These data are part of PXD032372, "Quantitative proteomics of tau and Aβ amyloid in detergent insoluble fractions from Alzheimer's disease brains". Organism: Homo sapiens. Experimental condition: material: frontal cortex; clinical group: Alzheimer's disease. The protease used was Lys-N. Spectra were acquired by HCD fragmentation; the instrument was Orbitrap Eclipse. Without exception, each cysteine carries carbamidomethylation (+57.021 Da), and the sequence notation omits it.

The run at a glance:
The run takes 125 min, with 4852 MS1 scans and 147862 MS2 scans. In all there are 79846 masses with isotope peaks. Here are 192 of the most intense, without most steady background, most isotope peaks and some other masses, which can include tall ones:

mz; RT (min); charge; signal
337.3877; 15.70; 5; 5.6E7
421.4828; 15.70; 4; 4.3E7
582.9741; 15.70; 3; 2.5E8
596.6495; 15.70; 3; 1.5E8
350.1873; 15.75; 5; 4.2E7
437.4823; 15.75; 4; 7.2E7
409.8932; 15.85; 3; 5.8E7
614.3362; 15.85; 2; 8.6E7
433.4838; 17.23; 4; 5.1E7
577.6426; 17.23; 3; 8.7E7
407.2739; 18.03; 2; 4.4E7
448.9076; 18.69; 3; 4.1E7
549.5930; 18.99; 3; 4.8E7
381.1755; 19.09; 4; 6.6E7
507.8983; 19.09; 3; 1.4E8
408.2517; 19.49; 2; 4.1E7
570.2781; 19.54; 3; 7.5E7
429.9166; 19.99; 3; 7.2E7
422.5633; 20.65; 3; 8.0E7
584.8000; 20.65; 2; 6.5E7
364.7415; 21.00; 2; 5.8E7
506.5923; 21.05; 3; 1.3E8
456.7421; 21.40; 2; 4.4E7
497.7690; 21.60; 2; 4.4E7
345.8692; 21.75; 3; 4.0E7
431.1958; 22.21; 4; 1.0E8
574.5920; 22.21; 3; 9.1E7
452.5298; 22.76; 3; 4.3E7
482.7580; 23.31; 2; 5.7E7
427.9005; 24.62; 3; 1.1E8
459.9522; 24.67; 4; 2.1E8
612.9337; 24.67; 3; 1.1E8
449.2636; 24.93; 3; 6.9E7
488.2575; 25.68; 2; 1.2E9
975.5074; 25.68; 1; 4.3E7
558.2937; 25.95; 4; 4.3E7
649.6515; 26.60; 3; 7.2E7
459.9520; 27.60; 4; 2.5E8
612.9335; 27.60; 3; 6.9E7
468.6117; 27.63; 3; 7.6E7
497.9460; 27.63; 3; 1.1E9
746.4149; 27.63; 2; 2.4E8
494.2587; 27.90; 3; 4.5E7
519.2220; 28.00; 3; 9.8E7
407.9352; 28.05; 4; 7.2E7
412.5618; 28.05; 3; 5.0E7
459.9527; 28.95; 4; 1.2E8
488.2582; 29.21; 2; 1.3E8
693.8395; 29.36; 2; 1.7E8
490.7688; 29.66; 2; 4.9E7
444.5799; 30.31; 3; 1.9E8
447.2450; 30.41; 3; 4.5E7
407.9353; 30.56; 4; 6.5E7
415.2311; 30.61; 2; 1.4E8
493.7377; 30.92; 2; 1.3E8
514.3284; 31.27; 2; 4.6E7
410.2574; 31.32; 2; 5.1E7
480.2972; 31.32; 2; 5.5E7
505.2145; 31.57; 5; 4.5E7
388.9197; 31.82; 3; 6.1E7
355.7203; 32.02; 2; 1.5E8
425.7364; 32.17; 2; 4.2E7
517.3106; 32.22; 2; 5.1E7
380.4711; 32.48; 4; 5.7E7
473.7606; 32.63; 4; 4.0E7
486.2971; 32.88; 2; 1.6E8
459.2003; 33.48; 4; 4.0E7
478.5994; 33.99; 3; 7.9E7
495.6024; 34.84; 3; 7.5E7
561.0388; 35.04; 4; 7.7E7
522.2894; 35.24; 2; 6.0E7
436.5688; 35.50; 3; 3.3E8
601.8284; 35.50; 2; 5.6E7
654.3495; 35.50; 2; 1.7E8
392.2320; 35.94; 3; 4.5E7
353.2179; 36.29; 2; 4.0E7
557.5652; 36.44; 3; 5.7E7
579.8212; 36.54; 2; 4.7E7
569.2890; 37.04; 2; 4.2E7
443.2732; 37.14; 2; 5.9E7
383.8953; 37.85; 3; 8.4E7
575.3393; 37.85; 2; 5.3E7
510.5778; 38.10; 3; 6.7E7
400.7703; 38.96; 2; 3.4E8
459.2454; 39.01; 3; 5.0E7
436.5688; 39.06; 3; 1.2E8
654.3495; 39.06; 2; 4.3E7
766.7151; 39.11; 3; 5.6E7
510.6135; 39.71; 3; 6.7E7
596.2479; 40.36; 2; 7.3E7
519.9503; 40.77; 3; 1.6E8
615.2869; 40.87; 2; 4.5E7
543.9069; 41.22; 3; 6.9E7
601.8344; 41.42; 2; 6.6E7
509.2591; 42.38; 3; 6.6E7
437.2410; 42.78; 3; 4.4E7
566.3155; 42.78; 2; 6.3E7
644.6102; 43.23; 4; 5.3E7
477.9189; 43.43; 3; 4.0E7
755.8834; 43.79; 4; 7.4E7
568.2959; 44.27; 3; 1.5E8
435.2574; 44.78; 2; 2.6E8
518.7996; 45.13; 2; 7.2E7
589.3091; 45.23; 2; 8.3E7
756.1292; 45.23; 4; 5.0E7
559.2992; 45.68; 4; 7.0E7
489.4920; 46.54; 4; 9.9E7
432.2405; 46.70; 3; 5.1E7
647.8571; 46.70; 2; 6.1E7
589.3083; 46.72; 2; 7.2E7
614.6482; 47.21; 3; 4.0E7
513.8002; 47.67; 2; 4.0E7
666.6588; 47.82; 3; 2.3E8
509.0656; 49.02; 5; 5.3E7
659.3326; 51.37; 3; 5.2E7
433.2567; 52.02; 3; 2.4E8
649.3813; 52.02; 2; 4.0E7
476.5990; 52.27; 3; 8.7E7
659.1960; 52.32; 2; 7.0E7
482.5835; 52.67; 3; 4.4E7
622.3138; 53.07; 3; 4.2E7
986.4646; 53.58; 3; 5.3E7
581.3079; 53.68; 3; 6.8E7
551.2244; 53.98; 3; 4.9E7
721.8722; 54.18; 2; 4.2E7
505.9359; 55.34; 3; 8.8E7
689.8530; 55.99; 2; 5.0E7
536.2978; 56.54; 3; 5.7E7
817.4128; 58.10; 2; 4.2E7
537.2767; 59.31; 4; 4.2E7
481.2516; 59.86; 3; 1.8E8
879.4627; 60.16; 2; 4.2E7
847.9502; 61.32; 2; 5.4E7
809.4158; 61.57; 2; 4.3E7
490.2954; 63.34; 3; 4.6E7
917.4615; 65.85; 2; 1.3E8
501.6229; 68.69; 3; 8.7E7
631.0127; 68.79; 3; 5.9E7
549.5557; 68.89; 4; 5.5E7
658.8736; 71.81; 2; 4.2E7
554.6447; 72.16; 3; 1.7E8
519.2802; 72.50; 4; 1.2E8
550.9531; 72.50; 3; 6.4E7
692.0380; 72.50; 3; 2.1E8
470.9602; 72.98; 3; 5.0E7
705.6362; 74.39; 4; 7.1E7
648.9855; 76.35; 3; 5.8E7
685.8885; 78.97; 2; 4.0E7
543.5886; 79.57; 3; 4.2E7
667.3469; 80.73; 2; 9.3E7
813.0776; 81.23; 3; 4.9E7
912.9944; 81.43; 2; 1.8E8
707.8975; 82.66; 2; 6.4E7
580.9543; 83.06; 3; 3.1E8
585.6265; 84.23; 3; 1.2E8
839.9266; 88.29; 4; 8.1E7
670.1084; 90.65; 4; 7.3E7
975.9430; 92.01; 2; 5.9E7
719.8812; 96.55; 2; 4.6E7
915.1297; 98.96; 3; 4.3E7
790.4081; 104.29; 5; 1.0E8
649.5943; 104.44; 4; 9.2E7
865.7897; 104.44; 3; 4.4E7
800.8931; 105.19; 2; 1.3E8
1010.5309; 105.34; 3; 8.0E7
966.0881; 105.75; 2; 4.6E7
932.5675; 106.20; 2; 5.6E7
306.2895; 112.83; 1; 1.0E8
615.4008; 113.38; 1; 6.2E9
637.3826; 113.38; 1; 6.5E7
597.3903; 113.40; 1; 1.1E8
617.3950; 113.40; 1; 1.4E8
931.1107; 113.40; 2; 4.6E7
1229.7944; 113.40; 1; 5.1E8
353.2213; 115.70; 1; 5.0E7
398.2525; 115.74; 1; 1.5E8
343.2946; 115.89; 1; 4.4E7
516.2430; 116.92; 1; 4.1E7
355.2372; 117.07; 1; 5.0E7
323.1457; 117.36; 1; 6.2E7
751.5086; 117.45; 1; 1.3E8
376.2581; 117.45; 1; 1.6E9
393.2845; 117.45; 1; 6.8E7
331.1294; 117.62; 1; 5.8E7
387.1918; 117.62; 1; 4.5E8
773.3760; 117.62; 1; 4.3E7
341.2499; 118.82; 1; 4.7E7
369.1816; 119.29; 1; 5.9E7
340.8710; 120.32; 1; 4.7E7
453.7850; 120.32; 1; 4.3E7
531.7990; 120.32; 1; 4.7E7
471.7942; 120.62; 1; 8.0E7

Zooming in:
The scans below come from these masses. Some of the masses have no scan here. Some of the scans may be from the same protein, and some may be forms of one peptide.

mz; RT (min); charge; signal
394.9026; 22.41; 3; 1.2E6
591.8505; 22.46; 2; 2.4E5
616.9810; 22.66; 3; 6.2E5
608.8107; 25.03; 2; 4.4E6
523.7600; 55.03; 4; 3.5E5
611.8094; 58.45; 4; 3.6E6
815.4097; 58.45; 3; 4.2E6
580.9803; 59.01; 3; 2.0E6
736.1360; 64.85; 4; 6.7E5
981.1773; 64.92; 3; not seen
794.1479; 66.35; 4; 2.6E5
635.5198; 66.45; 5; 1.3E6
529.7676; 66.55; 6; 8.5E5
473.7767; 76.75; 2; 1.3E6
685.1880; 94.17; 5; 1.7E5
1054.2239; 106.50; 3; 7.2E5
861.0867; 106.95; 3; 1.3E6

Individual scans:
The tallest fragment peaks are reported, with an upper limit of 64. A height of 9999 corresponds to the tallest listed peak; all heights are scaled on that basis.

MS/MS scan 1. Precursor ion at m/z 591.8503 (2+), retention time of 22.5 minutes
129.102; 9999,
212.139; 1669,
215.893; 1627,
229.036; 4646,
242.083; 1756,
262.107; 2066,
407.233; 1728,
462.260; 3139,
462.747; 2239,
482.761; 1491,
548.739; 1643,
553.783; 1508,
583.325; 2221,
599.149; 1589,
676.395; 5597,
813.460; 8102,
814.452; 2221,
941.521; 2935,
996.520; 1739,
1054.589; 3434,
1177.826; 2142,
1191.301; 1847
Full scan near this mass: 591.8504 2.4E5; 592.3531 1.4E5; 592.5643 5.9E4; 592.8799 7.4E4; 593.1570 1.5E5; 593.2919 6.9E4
Fragment annotation:
407.233: y7^2
462.260: y8-18^2
462.747: y8-17^2
676.395: y6
813.460: y7
941.521: y8
1054.589: y9
ID: KLQHSTSILR (good)

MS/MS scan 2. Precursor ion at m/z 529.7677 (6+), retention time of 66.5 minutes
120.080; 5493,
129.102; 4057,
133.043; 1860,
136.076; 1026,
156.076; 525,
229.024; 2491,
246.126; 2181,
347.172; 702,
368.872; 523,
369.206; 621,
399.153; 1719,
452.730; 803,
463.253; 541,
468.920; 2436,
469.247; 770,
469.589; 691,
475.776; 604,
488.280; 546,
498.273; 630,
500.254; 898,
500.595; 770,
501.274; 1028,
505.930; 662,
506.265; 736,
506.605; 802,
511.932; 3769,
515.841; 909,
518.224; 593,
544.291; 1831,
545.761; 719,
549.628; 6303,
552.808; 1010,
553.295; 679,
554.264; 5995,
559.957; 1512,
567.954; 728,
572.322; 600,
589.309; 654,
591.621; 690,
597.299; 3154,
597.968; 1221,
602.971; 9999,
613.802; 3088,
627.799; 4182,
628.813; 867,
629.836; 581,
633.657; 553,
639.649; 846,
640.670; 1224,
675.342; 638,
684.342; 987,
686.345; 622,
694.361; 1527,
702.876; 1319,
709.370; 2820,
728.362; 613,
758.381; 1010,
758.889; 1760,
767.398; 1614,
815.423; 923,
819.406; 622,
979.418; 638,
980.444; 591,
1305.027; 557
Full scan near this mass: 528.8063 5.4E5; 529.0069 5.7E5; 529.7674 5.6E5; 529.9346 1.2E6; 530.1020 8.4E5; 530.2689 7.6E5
Fragment annotation:
120.080: imm. F
133.043: imm. C(cam)
368.872: y8^3
369.206: y8^3 isotope
399.153: int. PGED
468.920: y11^3
511.932: y12^3
544.291: y8-17^2
549.628: y13^3
552.808: y8^2
554.264: b10^2
572.322: b5
602.971: y14^3
627.799: b11^2
640.670: y15^3
675.342: b12-18^2
684.342: b12^2
694.361: y11-17^2
702.876: y11^2
758.889: y12-17^2
767.398: y12^2
815.423: y13-17^2
ID: KCGILHPGEDFLCLEGKDFNRRIRNE (good)

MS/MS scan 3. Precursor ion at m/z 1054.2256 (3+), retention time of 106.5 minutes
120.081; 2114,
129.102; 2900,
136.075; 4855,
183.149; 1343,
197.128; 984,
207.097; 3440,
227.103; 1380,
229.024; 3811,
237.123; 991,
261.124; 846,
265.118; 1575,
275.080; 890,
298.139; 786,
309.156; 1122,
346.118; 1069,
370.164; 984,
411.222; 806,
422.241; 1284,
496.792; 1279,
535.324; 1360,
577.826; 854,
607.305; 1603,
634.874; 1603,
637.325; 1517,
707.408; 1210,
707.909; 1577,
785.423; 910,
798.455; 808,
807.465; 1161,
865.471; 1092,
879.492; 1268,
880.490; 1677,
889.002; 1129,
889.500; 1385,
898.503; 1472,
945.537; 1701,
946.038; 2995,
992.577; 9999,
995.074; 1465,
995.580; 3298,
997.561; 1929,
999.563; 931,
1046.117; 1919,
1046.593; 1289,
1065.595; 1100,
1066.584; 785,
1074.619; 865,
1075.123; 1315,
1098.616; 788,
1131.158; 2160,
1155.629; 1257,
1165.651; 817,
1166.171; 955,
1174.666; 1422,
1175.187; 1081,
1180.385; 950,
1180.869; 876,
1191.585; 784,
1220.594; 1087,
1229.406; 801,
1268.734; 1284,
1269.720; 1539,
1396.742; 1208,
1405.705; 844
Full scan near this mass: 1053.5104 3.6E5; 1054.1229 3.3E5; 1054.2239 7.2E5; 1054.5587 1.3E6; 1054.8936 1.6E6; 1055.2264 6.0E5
Fragment annotation:
129.102: b2^2
136.075: imm. Y
207.097: y2
298.139: int. PEA
309.156: int. PPN
346.118: int. NCA
370.164: y3
411.222: int. PEAI
422.241: int. IPPN
496.792: b9^2
535.324: int. PPNIL
707.408: b13^2
707.909: b13^2 isotope
798.455: b15-18^2
807.465: b15^2
879.492: b8
880.490: b16-17^2
889.002: b16^2
889.500: b16^2 isotope
945.537: b17^2
946.038: b17^2 isotope
992.577: b9
995.074: b18^2
995.580: b18^2 isotope
1065.595: b20-17^2
1165.651: b22-17^2
ID: KKVPEPEAIPPNILSYLVTGISVNCAYTS (good)

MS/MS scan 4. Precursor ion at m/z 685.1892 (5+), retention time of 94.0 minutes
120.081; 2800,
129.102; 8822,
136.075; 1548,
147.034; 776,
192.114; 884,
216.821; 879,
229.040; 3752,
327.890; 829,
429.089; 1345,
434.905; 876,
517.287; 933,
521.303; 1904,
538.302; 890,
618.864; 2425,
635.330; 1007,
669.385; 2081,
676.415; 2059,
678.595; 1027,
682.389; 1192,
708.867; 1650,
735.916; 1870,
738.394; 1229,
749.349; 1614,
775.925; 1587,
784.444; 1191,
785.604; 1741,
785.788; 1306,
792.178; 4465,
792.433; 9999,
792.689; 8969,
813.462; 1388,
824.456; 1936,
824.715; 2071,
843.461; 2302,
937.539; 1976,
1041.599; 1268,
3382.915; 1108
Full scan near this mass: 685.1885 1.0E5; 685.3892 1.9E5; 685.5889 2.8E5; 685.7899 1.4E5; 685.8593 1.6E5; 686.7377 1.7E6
Fragment annotation:
120.081: imm. F
129.102: b2^2
136.075: imm. Y
517.287: y14^3
618.864: y11^2
669.385: y12^2
676.415: y5
ID: KKPEKGVQYLIERGFVPDTPVGVAHFLLQR (tentative)

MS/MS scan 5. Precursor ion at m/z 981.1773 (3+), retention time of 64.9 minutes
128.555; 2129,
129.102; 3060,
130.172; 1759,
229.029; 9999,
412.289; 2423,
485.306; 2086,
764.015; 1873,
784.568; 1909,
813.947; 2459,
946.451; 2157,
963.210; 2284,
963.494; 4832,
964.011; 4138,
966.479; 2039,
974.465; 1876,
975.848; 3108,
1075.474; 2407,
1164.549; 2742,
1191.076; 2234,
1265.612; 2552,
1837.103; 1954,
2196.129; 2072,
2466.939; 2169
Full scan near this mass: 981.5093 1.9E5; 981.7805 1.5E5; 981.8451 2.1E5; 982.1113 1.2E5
Fragment annotation:
129.102: y1-18
412.289: b4
485.306: y5
813.947: b15^2
963.494: y19^2
1265.612: y25^2
ID: KGIIDSTVSDQRQVVAVTGDGTNDGPALK (tentative)

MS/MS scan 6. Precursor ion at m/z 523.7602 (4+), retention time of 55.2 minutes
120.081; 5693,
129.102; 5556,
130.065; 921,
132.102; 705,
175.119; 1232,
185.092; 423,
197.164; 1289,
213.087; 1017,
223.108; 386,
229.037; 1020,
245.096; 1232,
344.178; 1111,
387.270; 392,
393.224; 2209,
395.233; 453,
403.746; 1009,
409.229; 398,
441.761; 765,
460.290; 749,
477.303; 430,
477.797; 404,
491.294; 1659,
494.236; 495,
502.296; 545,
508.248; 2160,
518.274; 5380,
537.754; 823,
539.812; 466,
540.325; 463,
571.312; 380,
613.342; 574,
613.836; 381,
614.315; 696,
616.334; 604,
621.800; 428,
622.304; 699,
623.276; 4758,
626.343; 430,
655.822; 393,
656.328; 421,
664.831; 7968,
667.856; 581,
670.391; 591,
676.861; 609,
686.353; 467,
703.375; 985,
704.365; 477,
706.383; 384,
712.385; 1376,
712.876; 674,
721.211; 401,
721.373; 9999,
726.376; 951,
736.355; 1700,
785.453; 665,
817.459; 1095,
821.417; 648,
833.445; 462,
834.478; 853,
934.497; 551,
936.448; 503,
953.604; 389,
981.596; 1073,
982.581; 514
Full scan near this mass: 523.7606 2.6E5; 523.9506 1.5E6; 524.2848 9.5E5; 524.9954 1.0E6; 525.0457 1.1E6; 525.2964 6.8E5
Fragment annotation:
120.081: imm. F
175.119: y1
387.270: y3
494.236: b8^2
502.296: y4
537.754: b9^2
616.334: y5
621.800: b11^2
686.353: b6
703.375: y6
ID: KEARNSWDSPAFSNDVIR (good)

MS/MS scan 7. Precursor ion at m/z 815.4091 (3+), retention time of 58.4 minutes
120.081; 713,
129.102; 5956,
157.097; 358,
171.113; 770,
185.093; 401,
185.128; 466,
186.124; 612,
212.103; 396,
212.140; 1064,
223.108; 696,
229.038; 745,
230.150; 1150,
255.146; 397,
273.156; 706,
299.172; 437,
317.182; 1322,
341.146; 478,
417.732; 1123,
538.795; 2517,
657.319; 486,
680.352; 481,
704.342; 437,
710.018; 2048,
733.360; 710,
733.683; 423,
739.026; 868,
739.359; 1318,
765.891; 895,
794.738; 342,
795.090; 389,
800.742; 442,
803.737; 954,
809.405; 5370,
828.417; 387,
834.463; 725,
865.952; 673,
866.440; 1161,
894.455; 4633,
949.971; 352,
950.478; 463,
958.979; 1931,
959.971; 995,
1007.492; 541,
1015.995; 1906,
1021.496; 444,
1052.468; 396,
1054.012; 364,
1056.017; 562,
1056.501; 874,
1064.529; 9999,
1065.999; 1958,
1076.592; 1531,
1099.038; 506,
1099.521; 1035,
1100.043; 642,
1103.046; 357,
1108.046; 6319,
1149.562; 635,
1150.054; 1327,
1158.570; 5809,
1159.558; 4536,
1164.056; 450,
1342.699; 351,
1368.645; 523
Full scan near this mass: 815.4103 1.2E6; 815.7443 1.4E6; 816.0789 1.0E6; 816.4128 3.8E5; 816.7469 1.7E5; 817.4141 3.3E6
Fragment annotation:
120.081: imm. F
157.097: int. SP-28
171.113: int. GL
185.093: int. SP
212.103: int. PN
212.140: b2-18
223.108: y2
230.150: b2
299.172: b3-18
317.182: b3
341.146: int. PNE
417.732: y7^2
538.795: y9^2
657.319: b6
680.352: y12^2
710.018: y20^3
739.026: y21^3
739.359: y21^3 isotope
765.891: y14^2
809.405: y15^2
834.463: y7
865.952: y16^2
894.455: y17^2
949.971: y18-18^2
950.478: y18-17^2
958.979: y18^2
1007.492: y19-17^2
1015.995: y19^2
1056.017: y20-17^2
1064.529: y20^2
1076.592: y9
1099.038: y21-18^2
1099.521: y21-17^2
1103.046: b21-17^2
1108.046: y21^2
1149.562: y22-18^2
1150.054: y22-17^2
1158.570: y22^2
1342.699: y12-17
1368.645: b14
ID: KTSPNEGLSGNPADLERREAVFG (firm)

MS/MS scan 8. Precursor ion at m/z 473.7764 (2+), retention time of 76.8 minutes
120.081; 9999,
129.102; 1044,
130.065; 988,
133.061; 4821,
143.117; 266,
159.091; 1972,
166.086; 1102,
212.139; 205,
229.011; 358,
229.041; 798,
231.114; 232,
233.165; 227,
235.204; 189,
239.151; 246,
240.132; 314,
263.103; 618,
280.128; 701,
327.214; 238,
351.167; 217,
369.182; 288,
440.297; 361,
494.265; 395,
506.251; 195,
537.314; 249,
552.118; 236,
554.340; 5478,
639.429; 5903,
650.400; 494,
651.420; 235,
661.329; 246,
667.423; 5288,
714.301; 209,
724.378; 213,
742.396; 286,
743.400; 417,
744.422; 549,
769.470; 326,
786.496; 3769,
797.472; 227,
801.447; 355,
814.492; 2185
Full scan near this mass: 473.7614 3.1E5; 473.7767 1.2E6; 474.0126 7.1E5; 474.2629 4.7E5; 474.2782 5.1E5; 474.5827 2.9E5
Fragment annotation:
120.081: imm. F
133.061: y1
212.139: b4-17^2
263.103: y2-17
280.128: y2
327.214: b3
440.297: b4
537.314: b5-17
554.340: b5
639.429: a6
650.400: b6-17
667.423: b6
786.496: a7
797.472: b7-17
814.492: b7
ID: RIGLNLFN (good)

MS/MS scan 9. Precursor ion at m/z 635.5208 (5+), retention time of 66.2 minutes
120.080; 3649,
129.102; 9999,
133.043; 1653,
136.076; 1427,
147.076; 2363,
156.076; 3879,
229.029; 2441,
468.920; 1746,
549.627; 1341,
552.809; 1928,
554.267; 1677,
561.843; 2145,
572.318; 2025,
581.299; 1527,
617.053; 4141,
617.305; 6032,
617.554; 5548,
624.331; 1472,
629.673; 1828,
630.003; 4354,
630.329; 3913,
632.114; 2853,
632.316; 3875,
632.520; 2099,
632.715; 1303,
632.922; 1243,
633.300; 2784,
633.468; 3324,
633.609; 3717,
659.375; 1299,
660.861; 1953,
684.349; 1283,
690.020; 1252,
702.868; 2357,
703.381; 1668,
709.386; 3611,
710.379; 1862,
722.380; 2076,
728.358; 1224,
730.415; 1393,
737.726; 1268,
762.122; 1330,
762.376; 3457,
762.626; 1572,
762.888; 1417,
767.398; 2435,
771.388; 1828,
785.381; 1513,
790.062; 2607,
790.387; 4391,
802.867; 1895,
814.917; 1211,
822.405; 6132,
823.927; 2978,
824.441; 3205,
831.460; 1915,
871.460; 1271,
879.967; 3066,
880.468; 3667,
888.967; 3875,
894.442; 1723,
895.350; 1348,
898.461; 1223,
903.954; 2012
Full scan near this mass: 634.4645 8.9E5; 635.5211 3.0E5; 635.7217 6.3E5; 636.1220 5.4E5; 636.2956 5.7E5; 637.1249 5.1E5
The same neutral mass as scan 2, at another charge and at about the same time. The peaks in common include that scan's b5, b10^2, b12^2, y8^2, y11^2, y11^3, y12^2 and y13^3.
Fragment annotation:
120.080: imm. F
133.043: imm. C(cam)
468.920: y11^3
549.627: y13^3
552.809: y8^2
554.267: b10^2
572.318: b5
632.114: precursor-17^5
632.316: precursor-17^5 isotope
632.520: precursor-17^5 2nd isotope
632.715: precursor-17^5 3rd isotope
684.349: b12^2
702.868: y11^2
709.386: b6
767.398: y12^2
790.062: y19^3
822.405: y20^3
823.927: y13^2
903.954: y14^2
ID: KCGILHPGEDFLCLEGKDFNRRIRNE (good)

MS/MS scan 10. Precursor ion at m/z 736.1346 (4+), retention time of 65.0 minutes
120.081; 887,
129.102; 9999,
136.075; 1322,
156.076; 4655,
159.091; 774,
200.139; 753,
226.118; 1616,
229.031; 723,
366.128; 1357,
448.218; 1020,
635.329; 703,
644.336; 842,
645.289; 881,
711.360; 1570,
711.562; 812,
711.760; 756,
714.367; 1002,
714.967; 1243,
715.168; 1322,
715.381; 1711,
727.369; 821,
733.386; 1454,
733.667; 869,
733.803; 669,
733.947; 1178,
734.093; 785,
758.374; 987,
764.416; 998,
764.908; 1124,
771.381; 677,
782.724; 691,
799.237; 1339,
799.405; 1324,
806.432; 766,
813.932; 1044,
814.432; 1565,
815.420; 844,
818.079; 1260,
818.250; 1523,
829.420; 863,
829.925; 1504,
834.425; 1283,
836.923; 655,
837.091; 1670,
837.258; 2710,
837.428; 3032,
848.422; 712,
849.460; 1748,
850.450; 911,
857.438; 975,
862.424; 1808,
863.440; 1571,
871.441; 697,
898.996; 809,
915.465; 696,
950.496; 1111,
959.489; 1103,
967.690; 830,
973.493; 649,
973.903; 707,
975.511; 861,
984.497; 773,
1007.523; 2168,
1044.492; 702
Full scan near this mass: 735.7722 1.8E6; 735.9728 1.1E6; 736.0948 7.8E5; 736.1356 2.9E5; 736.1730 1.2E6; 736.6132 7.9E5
Fragment annotation:
129.102: y1-18
714.367: y7
764.416: b14^2
813.932: b15^2
814.432: b15^2 isotope
815.420: y8
849.460: b16^2
898.996: b17^2
1044.492: y11
ID: KGIIDSTVSDQRQVVAVTGDGTNDGPALK (good)

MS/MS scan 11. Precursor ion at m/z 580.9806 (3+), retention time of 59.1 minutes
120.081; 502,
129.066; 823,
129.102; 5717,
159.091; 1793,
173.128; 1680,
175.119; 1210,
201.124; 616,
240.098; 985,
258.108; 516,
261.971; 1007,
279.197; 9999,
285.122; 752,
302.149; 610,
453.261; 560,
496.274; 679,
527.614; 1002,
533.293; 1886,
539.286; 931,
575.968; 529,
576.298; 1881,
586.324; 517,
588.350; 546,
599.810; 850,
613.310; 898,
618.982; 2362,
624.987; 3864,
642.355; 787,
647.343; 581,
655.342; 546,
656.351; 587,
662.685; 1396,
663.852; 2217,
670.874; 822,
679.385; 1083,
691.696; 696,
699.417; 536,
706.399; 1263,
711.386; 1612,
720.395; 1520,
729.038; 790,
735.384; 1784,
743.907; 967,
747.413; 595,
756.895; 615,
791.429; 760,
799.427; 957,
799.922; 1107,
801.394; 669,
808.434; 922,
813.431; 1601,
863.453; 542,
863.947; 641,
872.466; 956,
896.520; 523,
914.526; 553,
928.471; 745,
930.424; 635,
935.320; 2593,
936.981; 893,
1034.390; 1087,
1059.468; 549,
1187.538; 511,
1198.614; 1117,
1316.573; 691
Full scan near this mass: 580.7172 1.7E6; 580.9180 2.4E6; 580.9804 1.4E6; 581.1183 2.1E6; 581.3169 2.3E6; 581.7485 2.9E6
Fragment annotation:
159.091: imm. W
302.149: y2
533.293: b9-18^2
539.286: b5-18
599.810: b10^2
655.342: b11-17^2
663.852: b11^2
711.386: b12-18^2
720.395: b12^2
813.431: b13^2
1198.614: b10
ID: KGEIEQERIDKIWP (good)

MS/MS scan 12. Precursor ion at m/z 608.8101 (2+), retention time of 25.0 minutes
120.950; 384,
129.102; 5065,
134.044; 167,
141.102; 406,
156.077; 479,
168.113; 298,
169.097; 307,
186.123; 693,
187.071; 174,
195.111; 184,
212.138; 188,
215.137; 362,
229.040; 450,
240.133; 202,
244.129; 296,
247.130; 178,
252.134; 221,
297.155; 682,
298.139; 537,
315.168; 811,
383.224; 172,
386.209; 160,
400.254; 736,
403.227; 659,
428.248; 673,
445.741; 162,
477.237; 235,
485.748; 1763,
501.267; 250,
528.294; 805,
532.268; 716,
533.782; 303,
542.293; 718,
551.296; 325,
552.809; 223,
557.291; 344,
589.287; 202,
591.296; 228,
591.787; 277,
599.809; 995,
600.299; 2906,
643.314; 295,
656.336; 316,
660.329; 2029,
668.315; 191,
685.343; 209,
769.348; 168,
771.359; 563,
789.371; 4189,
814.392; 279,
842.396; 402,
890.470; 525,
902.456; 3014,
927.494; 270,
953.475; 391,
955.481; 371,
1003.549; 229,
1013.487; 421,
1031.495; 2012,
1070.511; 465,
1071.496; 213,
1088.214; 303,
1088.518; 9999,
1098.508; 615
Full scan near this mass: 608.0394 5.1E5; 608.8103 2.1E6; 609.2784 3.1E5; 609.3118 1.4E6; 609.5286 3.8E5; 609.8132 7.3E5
Fragment annotation:
134.044: y1
168.113: b2-18
169.097: b2-17
186.123: b2
187.071: int. GE
247.130: y2
297.155: b3-18
298.139: b3-17
315.168: b3
400.254: a4
403.227: y3
428.248: b4
477.237: b8-17^2
485.748: b8^2
532.268: y4
533.782: b9-17^2
542.293: b9^2
557.291: b5
599.809: precursor-18^2
600.299: precursor-17^2
660.329: y5
668.315: b6-17
685.343: b6
771.359: y6-18
789.371: y6
814.392: b7
902.456: y7
953.475: b8-17
1013.487: y8-18
1031.495: y8
1070.511: y9-18
1071.496: y9-17
1088.518: y9
ID: KGEIEQERID (tentative); or KGEIEQERLD (speculative)
Leucine and isoleucine cannot be told apart here.

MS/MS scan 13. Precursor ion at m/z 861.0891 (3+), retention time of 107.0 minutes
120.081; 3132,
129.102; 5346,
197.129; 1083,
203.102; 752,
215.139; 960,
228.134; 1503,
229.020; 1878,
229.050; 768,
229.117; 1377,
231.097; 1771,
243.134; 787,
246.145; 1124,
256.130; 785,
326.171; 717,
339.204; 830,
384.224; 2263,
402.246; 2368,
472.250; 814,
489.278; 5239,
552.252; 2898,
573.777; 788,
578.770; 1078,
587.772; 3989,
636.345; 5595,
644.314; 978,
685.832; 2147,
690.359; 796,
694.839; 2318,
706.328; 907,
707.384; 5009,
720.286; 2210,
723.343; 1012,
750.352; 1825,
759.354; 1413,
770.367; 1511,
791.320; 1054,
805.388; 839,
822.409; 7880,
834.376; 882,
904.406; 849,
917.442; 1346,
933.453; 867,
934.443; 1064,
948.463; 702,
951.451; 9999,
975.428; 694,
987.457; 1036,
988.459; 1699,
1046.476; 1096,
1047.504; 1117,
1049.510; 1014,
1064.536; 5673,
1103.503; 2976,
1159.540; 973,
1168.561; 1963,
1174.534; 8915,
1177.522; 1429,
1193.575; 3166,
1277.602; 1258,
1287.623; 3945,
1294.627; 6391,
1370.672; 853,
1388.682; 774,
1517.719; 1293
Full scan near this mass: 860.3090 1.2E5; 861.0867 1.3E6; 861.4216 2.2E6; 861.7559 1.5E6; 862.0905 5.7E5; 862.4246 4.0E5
Fragment annotation:
120.081: imm. F
197.129: int. IT-18
203.102: int. TE-28
215.139: int. IT
228.134: y2-18
229.117: y2-17
231.097: int. TE
243.134: int. EL
246.145: y2
256.130: int. SPA
384.224: b4
402.246: y3
472.250: y4-17
489.278: y4
552.252: b11^2
578.770: b12-18^2
587.772: b12^2
636.345: y5
644.314: b13^2
685.832: b14-18^2
690.359: y6-17
694.839: b14^2
707.384: y6
750.352: b15-18^2
759.354: b15^2
770.367: b8
805.388: y7-17
822.409: y7
917.442: b9
951.451: y8
1047.504: y9-17
1064.536: y9
1103.503: b11
1159.540: b22-18^2
1168.561: b22^2
1174.534: b12
1193.575: y10
1277.602: y11-17
1287.623: b13
1294.627: y11
1388.682: b14
1517.719: b15
ID: KSPAPSSDFADAITELEDAFSRQV (good)

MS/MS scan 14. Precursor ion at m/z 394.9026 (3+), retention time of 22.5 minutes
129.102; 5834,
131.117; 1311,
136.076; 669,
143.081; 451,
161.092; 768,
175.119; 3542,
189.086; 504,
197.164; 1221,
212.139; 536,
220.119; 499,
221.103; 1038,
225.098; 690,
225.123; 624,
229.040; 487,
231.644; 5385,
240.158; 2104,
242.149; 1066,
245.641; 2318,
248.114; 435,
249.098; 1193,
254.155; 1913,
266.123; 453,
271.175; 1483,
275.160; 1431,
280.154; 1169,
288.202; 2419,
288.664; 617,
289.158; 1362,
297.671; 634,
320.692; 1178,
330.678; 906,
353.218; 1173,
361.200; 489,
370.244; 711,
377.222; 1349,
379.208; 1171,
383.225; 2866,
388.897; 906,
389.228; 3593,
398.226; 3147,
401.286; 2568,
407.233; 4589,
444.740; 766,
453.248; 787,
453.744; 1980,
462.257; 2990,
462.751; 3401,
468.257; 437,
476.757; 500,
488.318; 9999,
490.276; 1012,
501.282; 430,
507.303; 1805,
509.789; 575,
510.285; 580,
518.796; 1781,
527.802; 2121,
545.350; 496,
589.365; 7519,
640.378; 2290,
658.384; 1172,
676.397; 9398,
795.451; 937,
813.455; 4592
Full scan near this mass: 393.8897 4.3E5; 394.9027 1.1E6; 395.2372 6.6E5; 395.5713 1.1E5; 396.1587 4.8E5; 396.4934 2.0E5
Same neutral mass as scan 1, in a different charge state and at about the same time. The peaks in common include that scan's y6, y7 and y7^2.
Fragment annotation:
161.092: int. ST-28
175.119: y1
189.086: int. ST
225.098: int. HS
242.149: int. LQ
245.641: b4-17^2
254.155: b4^2
266.123: int. QH
271.175: y2-17
288.202: y2
288.664: b5-18^2
289.158: b5-17^2
297.671: b5^2
353.218: b3-17
370.244: b3
379.208: int. LQH
388.897: precursor-18^3
389.228: precursor-17^3
398.226: y7-18^2
401.286: y3
407.233: y7^2
462.257: y8-18^2
462.751: y8-17^2
488.318: y4
490.276: b4-17
507.303: b4
518.796: y9-18^2
527.802: y9^2
589.365: y5
658.384: y6-18
676.397: y6
795.451: y7-18
813.455: y7
ID: KLQHSTSILR (firm)

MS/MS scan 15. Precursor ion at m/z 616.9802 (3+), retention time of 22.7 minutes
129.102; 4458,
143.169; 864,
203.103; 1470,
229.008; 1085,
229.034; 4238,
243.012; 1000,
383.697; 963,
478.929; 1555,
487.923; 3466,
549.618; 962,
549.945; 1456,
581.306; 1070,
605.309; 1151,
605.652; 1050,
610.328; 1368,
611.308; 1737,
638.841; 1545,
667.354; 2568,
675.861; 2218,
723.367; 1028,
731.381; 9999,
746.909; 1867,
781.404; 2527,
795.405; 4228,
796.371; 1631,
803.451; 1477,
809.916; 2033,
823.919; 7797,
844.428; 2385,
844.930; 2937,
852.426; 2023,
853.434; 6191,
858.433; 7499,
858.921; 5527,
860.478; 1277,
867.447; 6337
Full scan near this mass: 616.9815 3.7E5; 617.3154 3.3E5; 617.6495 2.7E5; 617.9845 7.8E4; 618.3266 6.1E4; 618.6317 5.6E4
Fragment annotation:
203.103: y2
610.328: b10^2
611.308: precursor-17^3
638.841: b11^2
667.354: b12^2
731.381: b13^2
795.405: b14^2
823.919: b15^2
858.433: b16-18^2
858.921: b16-17^2
867.447: b16^2
ID: KRQSAYERSLGGQQGSP (good)

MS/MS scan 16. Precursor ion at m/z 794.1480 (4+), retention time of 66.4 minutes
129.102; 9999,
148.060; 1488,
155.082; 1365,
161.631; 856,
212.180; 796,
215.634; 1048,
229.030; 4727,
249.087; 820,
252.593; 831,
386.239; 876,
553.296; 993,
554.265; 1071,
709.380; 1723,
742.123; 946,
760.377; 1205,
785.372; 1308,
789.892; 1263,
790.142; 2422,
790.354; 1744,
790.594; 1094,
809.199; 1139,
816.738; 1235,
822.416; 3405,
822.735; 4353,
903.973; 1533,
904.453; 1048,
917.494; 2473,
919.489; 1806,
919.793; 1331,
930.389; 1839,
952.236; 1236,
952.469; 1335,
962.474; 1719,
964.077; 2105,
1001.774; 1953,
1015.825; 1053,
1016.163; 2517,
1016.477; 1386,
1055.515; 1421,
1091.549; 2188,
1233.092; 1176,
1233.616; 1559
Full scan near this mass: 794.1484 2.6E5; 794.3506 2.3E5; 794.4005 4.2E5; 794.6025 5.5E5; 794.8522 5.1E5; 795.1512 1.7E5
Same neutral mass as scan 9, at another charge and at about the same time. Shared peaks include that scan's b6, b10^2, y14^2 and y20^3.
Fragment annotation:
148.060: y1
554.265: b10^2
709.380: b6
789.892: precursor-17^4
790.142: precursor-17^4 isotope
822.416: y20^3
903.973: y14^2
962.474: y24^3
1015.825: y25^3
1016.163: y25^3 isotope
1091.549: y17^2
1233.092: y20^2
ID: KCGILHPGEDFLCLEGKDFNRRIRNE (good)

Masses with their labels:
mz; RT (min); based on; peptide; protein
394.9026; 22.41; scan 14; KLQHSTSILR; IQSEC1
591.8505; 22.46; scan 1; KLQHSTSILR; IQSEC1
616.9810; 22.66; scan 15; KRQSAYERSLGGQQGSP; IQSEC1
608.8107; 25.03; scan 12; KGEIEQERID (I or L uncertain); ATP2B1 (or a close relative)
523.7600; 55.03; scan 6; KEARNSWDSPAFSNDVIR; IQSEC1
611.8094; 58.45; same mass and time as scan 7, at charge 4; KTSPNEGLSGNPADLERREAVFG; ATP2B1
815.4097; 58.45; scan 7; KTSPNEGLSGNPADLERREAVFG; ATP2B1
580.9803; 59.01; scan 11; KGEIEQERIDKIWP; ATP2B1 (or a close relative)
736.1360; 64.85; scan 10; KGIIDSTVSDQRQVVAVTGDGTNDGPALK; ATP2B1
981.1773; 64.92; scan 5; KGIIDSTVSDQRQVVAVTGDGTNDGPALK (uncertain); ATP2B1, if the peptide is right
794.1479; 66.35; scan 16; KCGILHPGEDFLCLEGKDFNRRIRNE; ATP2B1
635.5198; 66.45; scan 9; KCGILHPGEDFLCLEGKDFNRRIRNE; ATP2B1
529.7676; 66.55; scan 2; KCGILHPGEDFLCLEGKDFNRRIRNE; ATP2B1
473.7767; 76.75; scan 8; RIGLNLFN; IQSEC1 (or a close relative)
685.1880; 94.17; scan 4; KKPEKGVQYLIERGFVPDTPVGVAHFLLQR (uncertain); IQSEC1, if the peptide is right
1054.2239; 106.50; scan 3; KKVPEPEAIPPNILSYLVTGISVNCAYTS; ATP2B1
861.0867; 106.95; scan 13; KSPAPSSDFADAITELEDAFSRQV; IQSEC1

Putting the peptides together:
- Scans 1, 6, 8, 13, 14 and 15: 5 peptides of IQ motif and SEC7 domain-containing protein 1 (IQSEC1, Q6DN90). These scans cover residues 83-92, 224-247, 402-418, 507-524 and 529-536 of its 963 residues. 1 of the peptides could also come from a close relative. Scan 4 may belong here too.
- Scans 2, 3, 7, 9, 10, 11, 12 and 16: 6 peptides of Plasma membrane calcium-transporting ATPase 1 (ATP2B1, P20020). These scans cover residues 64-86, 498-526, 721-760 and 778-806 of its 1220 residues. 2 of the peptides could also come from a close relative. Scan 5 may belong here too.